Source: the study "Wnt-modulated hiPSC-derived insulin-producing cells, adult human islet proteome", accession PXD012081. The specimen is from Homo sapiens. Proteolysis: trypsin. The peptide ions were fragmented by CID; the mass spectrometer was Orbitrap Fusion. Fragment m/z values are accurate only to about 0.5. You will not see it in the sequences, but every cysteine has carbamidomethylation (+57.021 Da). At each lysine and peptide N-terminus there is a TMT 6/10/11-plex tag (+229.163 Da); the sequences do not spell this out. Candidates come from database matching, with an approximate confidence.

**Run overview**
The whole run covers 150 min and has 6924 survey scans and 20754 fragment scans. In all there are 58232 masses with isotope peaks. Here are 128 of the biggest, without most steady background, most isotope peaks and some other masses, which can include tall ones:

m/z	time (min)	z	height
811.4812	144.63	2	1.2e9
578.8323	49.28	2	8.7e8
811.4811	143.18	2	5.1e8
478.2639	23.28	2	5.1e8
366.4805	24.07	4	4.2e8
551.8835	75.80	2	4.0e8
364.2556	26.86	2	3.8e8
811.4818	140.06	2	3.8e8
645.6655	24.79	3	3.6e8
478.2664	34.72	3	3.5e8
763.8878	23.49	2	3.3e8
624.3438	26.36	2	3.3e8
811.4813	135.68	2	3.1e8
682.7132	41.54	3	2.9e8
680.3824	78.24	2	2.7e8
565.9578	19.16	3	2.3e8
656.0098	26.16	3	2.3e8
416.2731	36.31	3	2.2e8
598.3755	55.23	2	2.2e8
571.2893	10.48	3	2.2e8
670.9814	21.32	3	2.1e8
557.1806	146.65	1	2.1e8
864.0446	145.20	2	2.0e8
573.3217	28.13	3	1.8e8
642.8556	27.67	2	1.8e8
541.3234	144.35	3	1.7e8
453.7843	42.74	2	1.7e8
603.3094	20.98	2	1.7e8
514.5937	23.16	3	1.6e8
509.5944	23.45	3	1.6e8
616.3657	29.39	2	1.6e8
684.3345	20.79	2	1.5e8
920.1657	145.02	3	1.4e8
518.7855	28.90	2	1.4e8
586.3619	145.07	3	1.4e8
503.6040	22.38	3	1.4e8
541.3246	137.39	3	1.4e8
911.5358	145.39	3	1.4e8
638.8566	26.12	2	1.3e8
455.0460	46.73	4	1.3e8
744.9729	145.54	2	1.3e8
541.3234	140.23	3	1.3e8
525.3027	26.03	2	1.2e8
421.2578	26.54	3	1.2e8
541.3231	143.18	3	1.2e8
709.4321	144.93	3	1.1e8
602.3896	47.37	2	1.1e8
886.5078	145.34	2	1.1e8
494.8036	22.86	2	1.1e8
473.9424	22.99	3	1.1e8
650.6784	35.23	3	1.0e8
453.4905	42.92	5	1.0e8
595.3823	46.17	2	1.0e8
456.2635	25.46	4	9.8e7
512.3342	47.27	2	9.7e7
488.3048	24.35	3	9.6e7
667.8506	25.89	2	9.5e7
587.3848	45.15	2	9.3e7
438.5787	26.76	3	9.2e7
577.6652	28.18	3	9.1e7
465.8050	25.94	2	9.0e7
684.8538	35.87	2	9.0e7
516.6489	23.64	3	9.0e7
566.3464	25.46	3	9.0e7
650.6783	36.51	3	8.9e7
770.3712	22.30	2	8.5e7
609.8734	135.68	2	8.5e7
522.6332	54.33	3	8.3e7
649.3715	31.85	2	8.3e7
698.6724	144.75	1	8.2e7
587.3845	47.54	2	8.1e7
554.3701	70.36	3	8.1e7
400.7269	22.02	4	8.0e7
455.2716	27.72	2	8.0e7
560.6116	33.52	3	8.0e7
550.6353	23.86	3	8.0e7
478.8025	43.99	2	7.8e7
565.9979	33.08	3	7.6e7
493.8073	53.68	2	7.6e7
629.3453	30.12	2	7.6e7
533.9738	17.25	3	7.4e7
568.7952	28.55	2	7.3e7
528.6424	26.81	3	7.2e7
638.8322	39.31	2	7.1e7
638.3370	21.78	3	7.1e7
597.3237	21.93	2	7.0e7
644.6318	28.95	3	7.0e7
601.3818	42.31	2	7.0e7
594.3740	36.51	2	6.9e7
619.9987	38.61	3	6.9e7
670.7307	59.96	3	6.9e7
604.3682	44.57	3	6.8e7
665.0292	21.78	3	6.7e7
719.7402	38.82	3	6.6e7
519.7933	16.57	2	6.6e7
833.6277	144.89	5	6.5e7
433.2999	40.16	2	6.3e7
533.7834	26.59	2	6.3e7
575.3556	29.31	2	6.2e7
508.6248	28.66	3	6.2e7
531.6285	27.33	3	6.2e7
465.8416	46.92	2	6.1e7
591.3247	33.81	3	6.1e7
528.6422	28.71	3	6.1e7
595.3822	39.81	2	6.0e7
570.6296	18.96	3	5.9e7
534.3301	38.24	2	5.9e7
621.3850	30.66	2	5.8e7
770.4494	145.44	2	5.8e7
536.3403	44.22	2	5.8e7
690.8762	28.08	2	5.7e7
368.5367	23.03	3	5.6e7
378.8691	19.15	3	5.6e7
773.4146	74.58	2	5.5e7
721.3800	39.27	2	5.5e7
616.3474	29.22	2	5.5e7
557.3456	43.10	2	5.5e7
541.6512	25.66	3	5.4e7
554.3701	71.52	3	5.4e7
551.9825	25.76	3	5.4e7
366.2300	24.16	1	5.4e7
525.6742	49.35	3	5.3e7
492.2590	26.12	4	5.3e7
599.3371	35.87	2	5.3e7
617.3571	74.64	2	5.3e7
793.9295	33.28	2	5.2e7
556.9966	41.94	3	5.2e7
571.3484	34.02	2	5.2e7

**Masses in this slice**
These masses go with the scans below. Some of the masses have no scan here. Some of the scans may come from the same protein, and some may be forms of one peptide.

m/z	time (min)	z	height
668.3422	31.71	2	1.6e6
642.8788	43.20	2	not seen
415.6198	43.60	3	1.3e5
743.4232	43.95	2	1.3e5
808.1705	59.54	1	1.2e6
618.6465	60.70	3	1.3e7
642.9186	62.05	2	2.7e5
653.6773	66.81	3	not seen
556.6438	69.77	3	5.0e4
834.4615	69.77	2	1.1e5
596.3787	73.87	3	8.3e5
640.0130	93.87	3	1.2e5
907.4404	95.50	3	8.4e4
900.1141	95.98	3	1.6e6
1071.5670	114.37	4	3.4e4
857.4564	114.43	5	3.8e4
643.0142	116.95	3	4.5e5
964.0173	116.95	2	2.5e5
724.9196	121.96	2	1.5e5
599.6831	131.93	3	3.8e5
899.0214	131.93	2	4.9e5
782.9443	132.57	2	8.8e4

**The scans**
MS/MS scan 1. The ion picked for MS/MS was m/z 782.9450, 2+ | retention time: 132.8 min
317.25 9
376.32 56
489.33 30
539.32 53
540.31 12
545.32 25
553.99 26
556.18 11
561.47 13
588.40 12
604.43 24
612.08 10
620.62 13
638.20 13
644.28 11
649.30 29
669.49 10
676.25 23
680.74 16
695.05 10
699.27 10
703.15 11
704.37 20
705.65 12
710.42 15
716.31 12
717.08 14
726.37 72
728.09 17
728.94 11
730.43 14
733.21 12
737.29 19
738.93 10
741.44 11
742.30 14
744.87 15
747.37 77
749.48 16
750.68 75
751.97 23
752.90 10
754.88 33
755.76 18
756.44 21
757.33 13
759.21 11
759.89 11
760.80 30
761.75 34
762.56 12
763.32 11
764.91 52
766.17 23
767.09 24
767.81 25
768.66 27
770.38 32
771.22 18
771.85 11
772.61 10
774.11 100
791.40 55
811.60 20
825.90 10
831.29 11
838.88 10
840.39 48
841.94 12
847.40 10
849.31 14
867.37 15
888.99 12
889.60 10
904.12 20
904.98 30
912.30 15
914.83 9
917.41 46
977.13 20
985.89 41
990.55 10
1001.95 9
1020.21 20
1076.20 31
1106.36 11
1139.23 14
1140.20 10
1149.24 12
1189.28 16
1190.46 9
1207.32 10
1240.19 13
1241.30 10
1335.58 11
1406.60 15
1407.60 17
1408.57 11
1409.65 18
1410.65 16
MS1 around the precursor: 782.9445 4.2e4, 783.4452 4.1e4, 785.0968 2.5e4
Assignment: SVEMDWVLK (99%)
Matched peaks: y1 = 376.32, y2 = 489.33, y3 = 588.40, y5 = 889.60, b1 = 317.25, b3 = 545.32, b4 = 676.25, b5 = 791.40, precursor-H2O++ = 774.11

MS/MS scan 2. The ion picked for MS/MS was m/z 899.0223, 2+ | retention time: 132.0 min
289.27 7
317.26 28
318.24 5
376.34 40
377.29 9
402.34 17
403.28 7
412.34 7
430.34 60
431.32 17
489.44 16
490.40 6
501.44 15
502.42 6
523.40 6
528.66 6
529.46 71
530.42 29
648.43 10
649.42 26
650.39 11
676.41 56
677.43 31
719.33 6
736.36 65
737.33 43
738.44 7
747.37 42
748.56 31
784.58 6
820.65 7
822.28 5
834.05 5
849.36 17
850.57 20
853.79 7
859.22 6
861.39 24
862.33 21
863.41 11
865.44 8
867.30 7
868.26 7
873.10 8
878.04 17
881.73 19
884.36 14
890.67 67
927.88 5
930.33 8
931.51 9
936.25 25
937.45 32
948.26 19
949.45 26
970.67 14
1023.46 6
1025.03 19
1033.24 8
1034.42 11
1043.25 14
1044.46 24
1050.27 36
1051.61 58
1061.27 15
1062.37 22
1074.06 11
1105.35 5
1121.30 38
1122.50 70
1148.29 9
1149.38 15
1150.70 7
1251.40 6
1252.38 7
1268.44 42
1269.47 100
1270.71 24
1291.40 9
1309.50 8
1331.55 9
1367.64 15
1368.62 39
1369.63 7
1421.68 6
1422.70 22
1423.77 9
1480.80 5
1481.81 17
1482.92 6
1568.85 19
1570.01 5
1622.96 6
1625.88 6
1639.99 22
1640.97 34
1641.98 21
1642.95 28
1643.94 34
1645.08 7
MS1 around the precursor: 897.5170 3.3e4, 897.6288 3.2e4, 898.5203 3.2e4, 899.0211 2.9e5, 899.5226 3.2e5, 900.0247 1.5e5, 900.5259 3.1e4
Assignment: SLVFANSISCIK (99%)
Matched peaks: y1 = 376.34, y2 = 489.44, y3 = 649.42, y4 = 736.36, y5 = 849.36, y7 = 1050.27, y8 = 1121.30, y9 = 1268.44, y10 = 1367.64, y11 = 1480.80, b1 = 317.26, b2 = 430.34, b3 = 529.46, b4 = 676.41, b5 = 747.37, b6 = 861.39, b11 = 1421.68, b2-H2O = 412.34, b7-NH3 = 931.51, b8-NH3 = 1044.46, a1 = 289.27, a2 = 402.34, a3 = 501.44, a4 = 648.43, y1 13C = 377.29, b2 13C = 431.32, y2 13C = 490.40, b3 13C = 530.42, y3 13C = 650.39, b4 13C = 677.43

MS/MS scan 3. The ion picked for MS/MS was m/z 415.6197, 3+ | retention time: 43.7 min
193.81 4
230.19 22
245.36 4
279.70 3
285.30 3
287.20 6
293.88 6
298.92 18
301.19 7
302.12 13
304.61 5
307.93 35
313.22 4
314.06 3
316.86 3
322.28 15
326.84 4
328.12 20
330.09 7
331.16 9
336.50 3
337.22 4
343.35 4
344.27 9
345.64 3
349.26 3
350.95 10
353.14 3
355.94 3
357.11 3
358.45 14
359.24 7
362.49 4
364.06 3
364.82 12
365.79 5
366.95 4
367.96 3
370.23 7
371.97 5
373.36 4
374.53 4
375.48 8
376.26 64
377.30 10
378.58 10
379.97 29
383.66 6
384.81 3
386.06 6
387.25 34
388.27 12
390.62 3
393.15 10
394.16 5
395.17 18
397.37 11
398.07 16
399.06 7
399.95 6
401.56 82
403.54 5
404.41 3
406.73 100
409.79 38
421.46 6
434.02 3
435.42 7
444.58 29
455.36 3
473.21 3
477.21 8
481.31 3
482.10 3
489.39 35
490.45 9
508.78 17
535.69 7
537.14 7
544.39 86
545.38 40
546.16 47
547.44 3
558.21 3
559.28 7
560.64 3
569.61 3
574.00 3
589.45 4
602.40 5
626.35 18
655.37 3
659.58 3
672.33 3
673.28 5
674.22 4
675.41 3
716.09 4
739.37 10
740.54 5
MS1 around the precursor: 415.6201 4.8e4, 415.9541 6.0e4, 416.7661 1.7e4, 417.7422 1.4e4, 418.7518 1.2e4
Assignment: RLSGLLK (95%)
Matched peaks: y1 = 376.26, y2 = 489.39, y3 = 602.40, b4++ = 322.28, precursor-H2O+++ = 409.79, y1 13C = 377.30, y2 13C = 490.45

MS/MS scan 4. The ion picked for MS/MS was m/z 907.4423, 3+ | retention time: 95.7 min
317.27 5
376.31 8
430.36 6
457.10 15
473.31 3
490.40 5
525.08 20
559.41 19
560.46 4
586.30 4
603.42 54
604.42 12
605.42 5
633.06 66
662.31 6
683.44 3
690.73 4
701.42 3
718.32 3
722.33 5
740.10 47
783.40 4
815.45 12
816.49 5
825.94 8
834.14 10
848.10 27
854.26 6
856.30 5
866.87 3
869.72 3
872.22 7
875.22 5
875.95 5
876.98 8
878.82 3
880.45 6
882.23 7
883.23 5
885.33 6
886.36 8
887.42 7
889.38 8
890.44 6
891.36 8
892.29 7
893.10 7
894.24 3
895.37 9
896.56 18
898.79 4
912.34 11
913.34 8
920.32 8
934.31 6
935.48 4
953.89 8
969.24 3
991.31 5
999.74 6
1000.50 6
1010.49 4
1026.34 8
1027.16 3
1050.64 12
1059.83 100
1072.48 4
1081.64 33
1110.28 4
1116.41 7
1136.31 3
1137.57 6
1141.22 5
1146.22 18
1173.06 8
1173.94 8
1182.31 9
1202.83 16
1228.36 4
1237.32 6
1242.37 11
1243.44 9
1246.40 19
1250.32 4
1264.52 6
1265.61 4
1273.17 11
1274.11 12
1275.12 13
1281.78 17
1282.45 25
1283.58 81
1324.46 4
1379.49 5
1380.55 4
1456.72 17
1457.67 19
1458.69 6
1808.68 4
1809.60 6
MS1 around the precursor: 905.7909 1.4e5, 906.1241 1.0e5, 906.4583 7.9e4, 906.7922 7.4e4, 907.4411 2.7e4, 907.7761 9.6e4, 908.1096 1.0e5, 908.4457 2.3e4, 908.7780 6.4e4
Assignment: none found

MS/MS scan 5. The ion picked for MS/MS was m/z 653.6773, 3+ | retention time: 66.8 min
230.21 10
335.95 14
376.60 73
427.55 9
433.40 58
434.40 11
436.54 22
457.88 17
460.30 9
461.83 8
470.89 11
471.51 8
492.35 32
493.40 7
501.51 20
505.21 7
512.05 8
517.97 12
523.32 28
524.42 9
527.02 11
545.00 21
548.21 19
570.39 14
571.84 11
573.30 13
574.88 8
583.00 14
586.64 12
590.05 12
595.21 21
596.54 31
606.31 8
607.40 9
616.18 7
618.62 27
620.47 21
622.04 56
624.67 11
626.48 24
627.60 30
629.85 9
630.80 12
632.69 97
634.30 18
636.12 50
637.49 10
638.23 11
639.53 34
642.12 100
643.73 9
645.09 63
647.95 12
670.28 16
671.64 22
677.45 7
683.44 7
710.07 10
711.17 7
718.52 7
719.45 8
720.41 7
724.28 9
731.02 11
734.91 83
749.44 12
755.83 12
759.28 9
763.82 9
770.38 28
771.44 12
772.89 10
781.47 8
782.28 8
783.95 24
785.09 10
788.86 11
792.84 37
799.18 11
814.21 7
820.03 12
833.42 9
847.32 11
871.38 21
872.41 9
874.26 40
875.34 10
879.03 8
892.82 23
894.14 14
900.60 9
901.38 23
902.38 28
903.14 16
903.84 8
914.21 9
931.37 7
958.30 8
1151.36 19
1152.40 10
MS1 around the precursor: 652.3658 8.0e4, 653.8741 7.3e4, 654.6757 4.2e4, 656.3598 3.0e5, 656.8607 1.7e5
Assignment: NLLTVTSSDEM(ox)M(ox)K (99%)
Matched peaks: y1 = 376.60, y2 = 523.32, y3 = 670.28, y6++ = 501.51, y7++ = 545.00, y9++ = 645.09, b3 = 570.39, b4 = 671.64, b6++ = 436.54, b12++ = 792.84, y4-H2O = 781.47, precursor-H2O+++ = 647.95, y2 13C = 524.42

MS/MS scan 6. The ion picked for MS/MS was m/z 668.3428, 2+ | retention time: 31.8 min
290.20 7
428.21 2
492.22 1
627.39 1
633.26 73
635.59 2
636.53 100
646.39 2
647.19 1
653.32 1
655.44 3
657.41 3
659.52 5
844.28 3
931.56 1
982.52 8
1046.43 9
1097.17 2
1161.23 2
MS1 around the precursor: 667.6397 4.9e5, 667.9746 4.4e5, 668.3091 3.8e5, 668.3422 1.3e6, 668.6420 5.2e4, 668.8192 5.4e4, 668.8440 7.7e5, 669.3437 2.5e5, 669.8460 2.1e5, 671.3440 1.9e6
Assignment: M(ox)DNVLIDDR (90%)
Matched peaks: y2 = 290.20, y7 = 844.28, b2 = 492.22, b6 = 931.56, b7 = 1046.43, precursor-H2O++ = 659.52

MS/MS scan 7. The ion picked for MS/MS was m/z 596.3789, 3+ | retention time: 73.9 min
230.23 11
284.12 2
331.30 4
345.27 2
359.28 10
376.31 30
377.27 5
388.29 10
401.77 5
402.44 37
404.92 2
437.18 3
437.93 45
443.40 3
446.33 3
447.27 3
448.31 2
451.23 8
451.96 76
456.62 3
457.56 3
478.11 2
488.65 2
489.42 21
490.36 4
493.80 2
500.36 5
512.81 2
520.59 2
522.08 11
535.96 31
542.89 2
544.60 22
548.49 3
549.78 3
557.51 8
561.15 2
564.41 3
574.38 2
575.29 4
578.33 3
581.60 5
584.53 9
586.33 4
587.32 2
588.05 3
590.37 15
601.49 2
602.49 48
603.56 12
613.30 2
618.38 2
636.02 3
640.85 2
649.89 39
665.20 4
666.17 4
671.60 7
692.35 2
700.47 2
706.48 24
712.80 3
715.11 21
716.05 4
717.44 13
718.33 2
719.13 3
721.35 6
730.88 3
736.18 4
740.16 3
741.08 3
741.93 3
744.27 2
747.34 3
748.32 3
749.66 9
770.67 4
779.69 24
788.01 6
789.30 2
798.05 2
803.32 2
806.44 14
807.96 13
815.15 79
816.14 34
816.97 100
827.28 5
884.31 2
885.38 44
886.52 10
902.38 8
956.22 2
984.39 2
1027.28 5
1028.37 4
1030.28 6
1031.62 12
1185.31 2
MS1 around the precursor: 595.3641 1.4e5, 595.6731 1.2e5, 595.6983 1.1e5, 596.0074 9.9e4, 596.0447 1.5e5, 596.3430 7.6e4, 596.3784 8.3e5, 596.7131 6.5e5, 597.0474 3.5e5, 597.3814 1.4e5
Assignment: ESKVPADLLK (99%)
Matched peaks: y1 = 376.31, y2 = 489.42, y3 = 602.49, y4 = 717.44, y8++ = 671.60, y9++ = 715.11, b2 = 446.33, b3++ = 402.44, b4++ = 451.96, b5++ = 500.36, b6++ = 535.96, b8++ = 649.89, y4-NH3 = 700.47, a1 = 331.30, b7-H2O++ or y3-H2O = 584.53, precursor-H2O+++ = 590.37, y1 13C = 377.27, y2 13C = 490.36, y3 13C = 603.56, y4 13C = 718.33

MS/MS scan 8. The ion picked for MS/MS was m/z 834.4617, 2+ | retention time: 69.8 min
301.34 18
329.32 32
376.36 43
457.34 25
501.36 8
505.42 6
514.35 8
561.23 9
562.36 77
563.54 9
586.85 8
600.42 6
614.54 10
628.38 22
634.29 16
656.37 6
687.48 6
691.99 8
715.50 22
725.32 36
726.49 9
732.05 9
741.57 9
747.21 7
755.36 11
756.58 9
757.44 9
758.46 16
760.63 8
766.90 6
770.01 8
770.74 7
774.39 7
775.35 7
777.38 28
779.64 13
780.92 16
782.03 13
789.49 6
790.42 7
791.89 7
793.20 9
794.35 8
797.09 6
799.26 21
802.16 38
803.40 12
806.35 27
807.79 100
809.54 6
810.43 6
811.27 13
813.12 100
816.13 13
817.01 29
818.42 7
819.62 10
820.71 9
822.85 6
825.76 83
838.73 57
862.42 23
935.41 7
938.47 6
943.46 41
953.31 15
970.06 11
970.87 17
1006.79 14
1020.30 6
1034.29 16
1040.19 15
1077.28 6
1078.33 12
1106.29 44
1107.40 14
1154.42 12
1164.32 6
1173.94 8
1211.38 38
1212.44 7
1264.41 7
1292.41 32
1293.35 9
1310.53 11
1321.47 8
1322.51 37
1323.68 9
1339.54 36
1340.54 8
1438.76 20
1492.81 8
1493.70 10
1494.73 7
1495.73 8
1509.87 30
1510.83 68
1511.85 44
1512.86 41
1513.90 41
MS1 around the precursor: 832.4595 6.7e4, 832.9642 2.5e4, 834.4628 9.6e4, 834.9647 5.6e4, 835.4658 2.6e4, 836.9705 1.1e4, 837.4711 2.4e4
Assignment: VQGNSDLYWK (99%)
Matched peaks: y1 = 376.36, y2 = 562.36, y3 = 725.32, y4 = 838.73, y5 = 953.31, y7 = 1154.42, y8 = 1211.38, y9 = 1339.54, b1 = 329.32, b2 = 457.34, b3 = 514.35, b4 = 628.38, b5 = 715.50, b7 = 943.46, b8 = 1106.29, b9 = 1292.41, y5-H2O = 935.41, a1 = 301.34, a4 = 600.42, a5 = 687.48, precursor-H2O++ = 825.76, y2 13C = 563.54, y3 13C = 726.49, b8 13C = 1107.40, y8 13C = 1212.44, b9 13C = 1293.35, y9 13C = 1340.54

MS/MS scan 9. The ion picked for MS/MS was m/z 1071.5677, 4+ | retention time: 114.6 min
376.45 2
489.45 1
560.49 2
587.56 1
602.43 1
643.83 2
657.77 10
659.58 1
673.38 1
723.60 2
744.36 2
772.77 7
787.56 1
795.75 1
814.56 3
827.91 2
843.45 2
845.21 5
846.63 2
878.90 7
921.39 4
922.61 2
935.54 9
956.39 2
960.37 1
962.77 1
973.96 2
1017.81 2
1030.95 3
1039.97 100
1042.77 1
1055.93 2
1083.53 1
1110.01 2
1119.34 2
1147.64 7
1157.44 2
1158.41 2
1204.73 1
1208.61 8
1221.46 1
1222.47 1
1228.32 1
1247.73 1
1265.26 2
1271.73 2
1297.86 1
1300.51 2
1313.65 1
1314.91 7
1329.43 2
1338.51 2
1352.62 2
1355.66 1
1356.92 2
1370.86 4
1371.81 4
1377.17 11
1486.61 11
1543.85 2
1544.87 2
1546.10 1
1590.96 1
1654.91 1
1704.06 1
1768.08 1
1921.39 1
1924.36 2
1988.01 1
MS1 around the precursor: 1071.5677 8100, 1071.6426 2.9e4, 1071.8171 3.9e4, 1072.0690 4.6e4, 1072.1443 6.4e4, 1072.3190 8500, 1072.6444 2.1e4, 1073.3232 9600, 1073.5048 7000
Assignment: GVSEAAVLKPSEELPAEATSSVEPEKDSGSAAEAPR (99%)
Matched peaks: y9 = 845.21, y13 = 1543.85, y29+++ = 1147.64, b7 = 843.45, b9++ = 657.77, b13++ = 878.90, b23++ = 1370.86, y13 13C = 1544.87

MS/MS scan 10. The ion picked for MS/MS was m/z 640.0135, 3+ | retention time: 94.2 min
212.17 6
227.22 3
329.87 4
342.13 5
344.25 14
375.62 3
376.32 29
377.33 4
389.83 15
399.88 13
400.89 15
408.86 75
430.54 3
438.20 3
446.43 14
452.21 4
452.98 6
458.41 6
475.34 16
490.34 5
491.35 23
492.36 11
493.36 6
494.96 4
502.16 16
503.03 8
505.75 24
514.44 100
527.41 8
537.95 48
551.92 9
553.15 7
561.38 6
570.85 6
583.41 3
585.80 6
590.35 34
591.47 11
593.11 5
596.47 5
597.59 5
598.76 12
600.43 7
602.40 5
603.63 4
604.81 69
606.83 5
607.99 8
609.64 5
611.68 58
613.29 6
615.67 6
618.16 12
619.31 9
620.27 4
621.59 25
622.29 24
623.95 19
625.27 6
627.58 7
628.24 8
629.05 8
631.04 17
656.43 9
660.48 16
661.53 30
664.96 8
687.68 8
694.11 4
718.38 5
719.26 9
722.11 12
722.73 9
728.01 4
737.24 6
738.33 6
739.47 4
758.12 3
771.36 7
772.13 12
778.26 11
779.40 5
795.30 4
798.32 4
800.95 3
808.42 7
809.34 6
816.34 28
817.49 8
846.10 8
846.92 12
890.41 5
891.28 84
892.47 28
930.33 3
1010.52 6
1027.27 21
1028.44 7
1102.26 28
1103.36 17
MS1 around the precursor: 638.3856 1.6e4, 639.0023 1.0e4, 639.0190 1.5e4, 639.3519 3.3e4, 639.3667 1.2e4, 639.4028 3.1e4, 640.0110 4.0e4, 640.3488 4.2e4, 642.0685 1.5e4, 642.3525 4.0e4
Assignment: LM(ox)QCLPNPEDVK (99%)
Matched peaks: y1 = 376.32, y2 = 475.34, y3 = 590.35, y4 = 719.26, y5 = 816.34, y5++ = 408.86, y6 = 930.33, y7 = 1027.27, y7++ = 514.44, y8++ = 570.85, b3 = 618.16, b4 = 778.26, b5 = 891.28, b7 = 1102.26, b7++ = 551.92, b10++ = 722.11, b11++ = 772.13, y5-H2O = 798.32, y1 13C = 377.33, y3 13C = 591.47, b4 13C = 779.40, y5 13C = 817.49, b5 13C = 892.47, y7 13C = 1028.44, b7 13C = 1103.36

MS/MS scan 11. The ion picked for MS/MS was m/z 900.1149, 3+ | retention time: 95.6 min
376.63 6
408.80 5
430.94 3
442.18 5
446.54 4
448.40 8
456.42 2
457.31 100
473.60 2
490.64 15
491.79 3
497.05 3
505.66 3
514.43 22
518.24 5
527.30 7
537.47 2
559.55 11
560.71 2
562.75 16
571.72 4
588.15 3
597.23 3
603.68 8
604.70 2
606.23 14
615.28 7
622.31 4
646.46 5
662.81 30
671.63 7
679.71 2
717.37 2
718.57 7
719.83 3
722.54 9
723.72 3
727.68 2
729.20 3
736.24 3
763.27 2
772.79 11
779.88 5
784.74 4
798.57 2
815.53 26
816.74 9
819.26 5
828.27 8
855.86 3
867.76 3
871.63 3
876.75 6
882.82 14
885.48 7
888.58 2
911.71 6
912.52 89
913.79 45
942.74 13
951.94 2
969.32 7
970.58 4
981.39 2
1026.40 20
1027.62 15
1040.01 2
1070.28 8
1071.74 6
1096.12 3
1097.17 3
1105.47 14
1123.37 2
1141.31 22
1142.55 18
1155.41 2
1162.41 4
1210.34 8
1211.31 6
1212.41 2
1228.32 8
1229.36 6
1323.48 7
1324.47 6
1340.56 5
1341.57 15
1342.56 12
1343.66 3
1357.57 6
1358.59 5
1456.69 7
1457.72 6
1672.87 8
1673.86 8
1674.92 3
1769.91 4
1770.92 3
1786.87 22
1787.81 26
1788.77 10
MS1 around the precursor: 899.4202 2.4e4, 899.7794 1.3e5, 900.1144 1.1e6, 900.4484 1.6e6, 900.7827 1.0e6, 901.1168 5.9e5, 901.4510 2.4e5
Assignment: SLEYCSTASIDSENPPDLNK (99%)
Matched peaks: y2 = 490.64, y3 = 603.68, y4 = 718.57, y5 = 815.53, y6 = 912.52, y7 = 1026.40, b3 = 559.55, b4 = 722.54, b10 = 1341.57, b11 = 1456.69, b12++ = 772.79, b13 = 1672.87, b14 = 1786.87, b15++ = 942.74, b18++ = 1105.47, b13-H2O++ = 828.27, y17++ or b7 = 1070.28, y2 13C = 491.79, b3 13C = 560.71, y3 13C = 604.70, b4 13C = 723.72, b10 13C = 1342.56, b11 13C = 1457.72, b13 13C = 1673.86, b14 13C = 1787.81

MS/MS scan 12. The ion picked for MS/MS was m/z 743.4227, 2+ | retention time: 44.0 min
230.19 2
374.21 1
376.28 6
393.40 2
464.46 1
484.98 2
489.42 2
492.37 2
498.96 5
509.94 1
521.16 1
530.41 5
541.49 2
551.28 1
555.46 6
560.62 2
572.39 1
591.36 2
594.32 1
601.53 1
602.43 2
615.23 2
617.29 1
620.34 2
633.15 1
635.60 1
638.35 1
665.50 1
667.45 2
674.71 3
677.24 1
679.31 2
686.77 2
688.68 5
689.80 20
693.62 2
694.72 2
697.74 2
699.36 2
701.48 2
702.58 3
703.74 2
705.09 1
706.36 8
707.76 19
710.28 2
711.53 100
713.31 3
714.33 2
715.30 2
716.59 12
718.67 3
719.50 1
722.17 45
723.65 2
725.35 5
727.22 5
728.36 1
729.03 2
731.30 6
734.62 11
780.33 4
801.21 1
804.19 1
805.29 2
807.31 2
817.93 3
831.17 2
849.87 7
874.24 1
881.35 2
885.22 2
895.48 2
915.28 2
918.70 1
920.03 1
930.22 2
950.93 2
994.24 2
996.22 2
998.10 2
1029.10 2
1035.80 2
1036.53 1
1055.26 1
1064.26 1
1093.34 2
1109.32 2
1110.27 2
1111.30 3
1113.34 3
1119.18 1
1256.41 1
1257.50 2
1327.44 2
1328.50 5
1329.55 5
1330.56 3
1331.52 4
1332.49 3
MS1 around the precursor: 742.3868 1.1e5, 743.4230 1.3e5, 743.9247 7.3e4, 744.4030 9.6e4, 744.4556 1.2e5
Assignment: YVVDTGM(ox)VK (90%)
Matched peaks: y1 = 376.28, y5 = 780.33, y6 = 895.48, b1 = 393.40, b2 = 492.37, b3 = 591.36, b4 = 706.36, precursor-H2O++ = 734.62

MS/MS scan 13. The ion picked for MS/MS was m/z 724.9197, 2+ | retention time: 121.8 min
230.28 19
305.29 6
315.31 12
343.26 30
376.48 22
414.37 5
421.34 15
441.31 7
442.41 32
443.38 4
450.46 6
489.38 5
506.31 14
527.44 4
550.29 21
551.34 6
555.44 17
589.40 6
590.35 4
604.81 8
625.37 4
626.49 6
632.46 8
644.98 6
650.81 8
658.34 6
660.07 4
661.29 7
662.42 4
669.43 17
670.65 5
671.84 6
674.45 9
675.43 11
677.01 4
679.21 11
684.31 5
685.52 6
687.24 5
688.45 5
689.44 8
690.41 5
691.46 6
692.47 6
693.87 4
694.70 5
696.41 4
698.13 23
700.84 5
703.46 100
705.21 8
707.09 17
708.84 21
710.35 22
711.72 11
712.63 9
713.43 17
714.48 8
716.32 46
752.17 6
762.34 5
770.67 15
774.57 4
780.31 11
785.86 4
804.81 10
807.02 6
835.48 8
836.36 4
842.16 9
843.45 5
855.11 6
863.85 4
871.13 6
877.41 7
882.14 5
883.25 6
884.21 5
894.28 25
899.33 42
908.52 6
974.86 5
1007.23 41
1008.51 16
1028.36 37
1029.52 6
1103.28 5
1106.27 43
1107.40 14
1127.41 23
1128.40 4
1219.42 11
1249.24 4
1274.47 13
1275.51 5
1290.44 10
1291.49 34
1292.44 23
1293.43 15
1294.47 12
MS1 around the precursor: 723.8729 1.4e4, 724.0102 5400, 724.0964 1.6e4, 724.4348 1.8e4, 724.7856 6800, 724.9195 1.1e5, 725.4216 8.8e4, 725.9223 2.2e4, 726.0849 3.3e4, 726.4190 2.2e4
Assignment: LVINTEEVFR (99%)
Matched peaks: y3 = 421.34, y4 = 550.29, y5 = 679.21, y6 = 780.31, y7 = 894.28, y8 = 1007.23, y9 = 1106.27, b1 = 343.26, b2 = 442.41, b3 = 555.44, b4 = 669.43, b5 = 770.67, b6 = 899.33, b7 = 1028.36, b8 = 1127.41, b9 = 1274.47, y5-H2O = 661.29, y6-H2O = 762.34, y7-NH3 = 877.41, a1 = 315.31, a2 = 414.37, a3 = 527.44, precursor-H2O++ = 716.32, b2 13C = 443.38, y4 13C = 551.34, b7 13C = 1029.52, y9 13C = 1107.40, b8 13C = 1128.40, b9 13C = 1275.51

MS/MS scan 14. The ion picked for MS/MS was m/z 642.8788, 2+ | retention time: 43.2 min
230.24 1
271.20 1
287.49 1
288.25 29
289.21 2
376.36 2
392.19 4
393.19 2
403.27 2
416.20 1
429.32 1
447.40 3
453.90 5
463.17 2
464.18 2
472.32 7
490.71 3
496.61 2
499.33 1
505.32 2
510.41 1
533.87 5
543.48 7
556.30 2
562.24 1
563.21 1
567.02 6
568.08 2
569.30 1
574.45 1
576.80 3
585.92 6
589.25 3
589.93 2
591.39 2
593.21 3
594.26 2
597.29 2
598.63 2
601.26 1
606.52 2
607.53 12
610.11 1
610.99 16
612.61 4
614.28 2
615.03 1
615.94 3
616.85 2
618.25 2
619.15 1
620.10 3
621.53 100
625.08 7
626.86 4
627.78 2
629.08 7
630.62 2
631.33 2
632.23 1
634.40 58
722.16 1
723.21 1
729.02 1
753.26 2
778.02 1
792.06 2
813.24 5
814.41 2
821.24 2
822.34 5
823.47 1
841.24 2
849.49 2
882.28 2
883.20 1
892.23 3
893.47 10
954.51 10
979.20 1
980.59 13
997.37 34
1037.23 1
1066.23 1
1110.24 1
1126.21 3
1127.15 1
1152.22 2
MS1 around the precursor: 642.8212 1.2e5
Assignment: unidentified

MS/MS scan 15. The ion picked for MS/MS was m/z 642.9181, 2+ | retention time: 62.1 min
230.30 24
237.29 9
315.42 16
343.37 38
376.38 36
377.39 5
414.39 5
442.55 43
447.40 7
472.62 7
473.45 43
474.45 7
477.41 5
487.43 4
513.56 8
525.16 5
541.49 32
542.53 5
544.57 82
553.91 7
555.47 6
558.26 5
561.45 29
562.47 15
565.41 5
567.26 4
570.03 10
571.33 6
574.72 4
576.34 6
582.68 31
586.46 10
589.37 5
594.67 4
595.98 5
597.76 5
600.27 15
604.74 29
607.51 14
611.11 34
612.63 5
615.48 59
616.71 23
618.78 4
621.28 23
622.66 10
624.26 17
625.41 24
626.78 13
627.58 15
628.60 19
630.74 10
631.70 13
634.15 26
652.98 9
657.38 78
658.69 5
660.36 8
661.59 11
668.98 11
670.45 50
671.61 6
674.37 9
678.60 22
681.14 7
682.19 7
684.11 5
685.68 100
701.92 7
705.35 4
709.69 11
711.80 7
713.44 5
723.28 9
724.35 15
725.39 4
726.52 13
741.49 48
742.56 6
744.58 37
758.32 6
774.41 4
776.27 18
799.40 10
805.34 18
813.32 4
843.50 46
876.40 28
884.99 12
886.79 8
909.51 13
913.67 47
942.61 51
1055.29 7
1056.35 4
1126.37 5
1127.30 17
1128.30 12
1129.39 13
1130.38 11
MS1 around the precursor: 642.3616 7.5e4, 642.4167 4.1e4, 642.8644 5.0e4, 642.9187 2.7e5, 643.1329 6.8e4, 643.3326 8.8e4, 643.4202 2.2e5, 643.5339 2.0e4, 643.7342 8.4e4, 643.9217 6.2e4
Assignment: IVVEAPAK (99%)
Matched peaks: y1 = 376.38, y2 = 447.40, y3 = 544.57, y4 = 615.48, y5 = 744.58, y6 = 843.50, y7 = 942.61, b1 = 343.37, b2 = 442.55, b3 = 541.49, b4 = 670.45, b5 = 741.49, b7 = 909.51, y5-H2O = 726.52, a1 = 315.42, a2 = 414.39, a3 = 513.56, precursor-H2O++ = 634.15, y1 13C = 377.39, b3 13C = 542.53, b4 13C = 671.61, b5 13C = 742.56

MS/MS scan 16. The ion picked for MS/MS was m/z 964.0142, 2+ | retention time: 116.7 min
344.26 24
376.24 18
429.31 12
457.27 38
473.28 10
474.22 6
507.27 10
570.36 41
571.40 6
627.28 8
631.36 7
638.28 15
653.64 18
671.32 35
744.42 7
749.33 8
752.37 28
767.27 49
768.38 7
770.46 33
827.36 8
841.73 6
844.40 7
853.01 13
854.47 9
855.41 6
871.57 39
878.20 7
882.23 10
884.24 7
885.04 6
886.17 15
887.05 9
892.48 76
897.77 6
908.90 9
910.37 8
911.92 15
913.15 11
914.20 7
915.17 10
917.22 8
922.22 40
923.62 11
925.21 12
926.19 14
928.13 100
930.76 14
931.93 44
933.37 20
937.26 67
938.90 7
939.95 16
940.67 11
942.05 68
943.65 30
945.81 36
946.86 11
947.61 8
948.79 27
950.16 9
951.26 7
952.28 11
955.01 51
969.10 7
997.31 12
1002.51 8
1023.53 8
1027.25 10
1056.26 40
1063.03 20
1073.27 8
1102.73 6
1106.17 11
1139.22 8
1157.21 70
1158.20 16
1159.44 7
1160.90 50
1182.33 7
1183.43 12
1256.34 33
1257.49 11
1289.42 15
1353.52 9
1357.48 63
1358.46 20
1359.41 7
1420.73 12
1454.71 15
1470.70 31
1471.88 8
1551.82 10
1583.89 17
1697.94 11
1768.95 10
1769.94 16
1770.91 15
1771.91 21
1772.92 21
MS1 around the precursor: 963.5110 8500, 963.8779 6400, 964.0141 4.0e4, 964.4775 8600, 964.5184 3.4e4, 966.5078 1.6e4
Relative to scan 5, this peptide measures about 32.00 Da lighter. The peaks in common include that scan's b3, b4 and y1. Shifted by that mass: that scan's y3 to 638.28.
Assignment: NLLTVTSSDEMMK (99%)
Matched peaks: y1 = 376.24, y2 = 507.27, y3 = 638.28, y4 = 767.27, y5 = 882.23, y7 = 1056.26, y8 = 1157.21, y9 = 1256.34, y10 = 1357.48, y11 = 1470.70, y12 = 1583.89, b1 = 344.26, b2 = 457.27, b3 = 570.36, b4 = 671.32, b5 = 770.46, b6 = 871.57, b11 = 1420.73, b12 = 1551.82, y4-H2O = 749.33, b5-H2O = 752.37, b6-NH3 = 854.47, b7-H2O = 940.67, a2 = 429.31, precursor-H2O++ = 955.01, b3 13C = 571.40, y4 13C = 768.38, y8 13C = 1158.20, y9 13C = 1257.49, y10 13C = 1358.46, y11 13C = 1471.88

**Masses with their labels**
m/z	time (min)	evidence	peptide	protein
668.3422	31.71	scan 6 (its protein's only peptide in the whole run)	M(ox)DNVLIDDR	PPIL4 (rests on one peptide)
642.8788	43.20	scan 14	unknown	-
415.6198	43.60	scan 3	RLSGLLK	DDX24
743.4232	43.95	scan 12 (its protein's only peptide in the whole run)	YVVDTGM(ox)VK	DHX33 (rests on one peptide)
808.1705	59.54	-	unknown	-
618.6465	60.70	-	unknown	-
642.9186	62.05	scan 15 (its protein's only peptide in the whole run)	IVVEAPAK	ORC6 (rests on one peptide)
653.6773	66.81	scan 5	NLLTVTSSDEM(ox)M(ox)K	PRKDC
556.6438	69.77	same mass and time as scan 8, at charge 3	VQGNSDLYWK	TRPM4
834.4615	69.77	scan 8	VQGNSDLYWK	TRPM4
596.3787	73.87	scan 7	ESKVPADLLK	PRKDC
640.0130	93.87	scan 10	LM(ox)QCLPNPEDVK	C4BPA
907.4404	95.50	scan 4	unknown	-
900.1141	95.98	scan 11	SLEYCSTASIDSENPPDLNK	PRKDC
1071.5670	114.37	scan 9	GVSEAAVLKPSEELPAEATSSVEPEKDSGSAAEAPR	SCAF4
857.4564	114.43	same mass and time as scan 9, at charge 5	GVSEAAVLKPSEELPAEATSSVEPEKDSGSAAEAPR	SCAF4
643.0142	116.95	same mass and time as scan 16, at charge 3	NLLTVTSSDEMMK	PRKDC
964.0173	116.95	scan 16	NLLTVTSSDEMMK	PRKDC
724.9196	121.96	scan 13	LVINTEEVFR	PRKDC
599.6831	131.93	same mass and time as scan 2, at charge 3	SLVFANSISCIK	DDX24
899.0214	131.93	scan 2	SLVFANSISCIK	DDX24
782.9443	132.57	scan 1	SVEMDWVLK	HNRNPH2

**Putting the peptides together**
- Scans 2 and 3: 2 peptides of ATP-dependent RNA helicase DDX24 (DDX24, Q9GZR7). These scans cover residues 590-608 of its 859 residues.
- Scans 5, 7, 11, 13 and 16: 4 peptides of DNA-dependent protein kinase catalytic subunit (PRKDC, P78527). These scans cover residues 869-881, 2149-2158, 3010-3029 and 3875-3884 of its 4128 residues.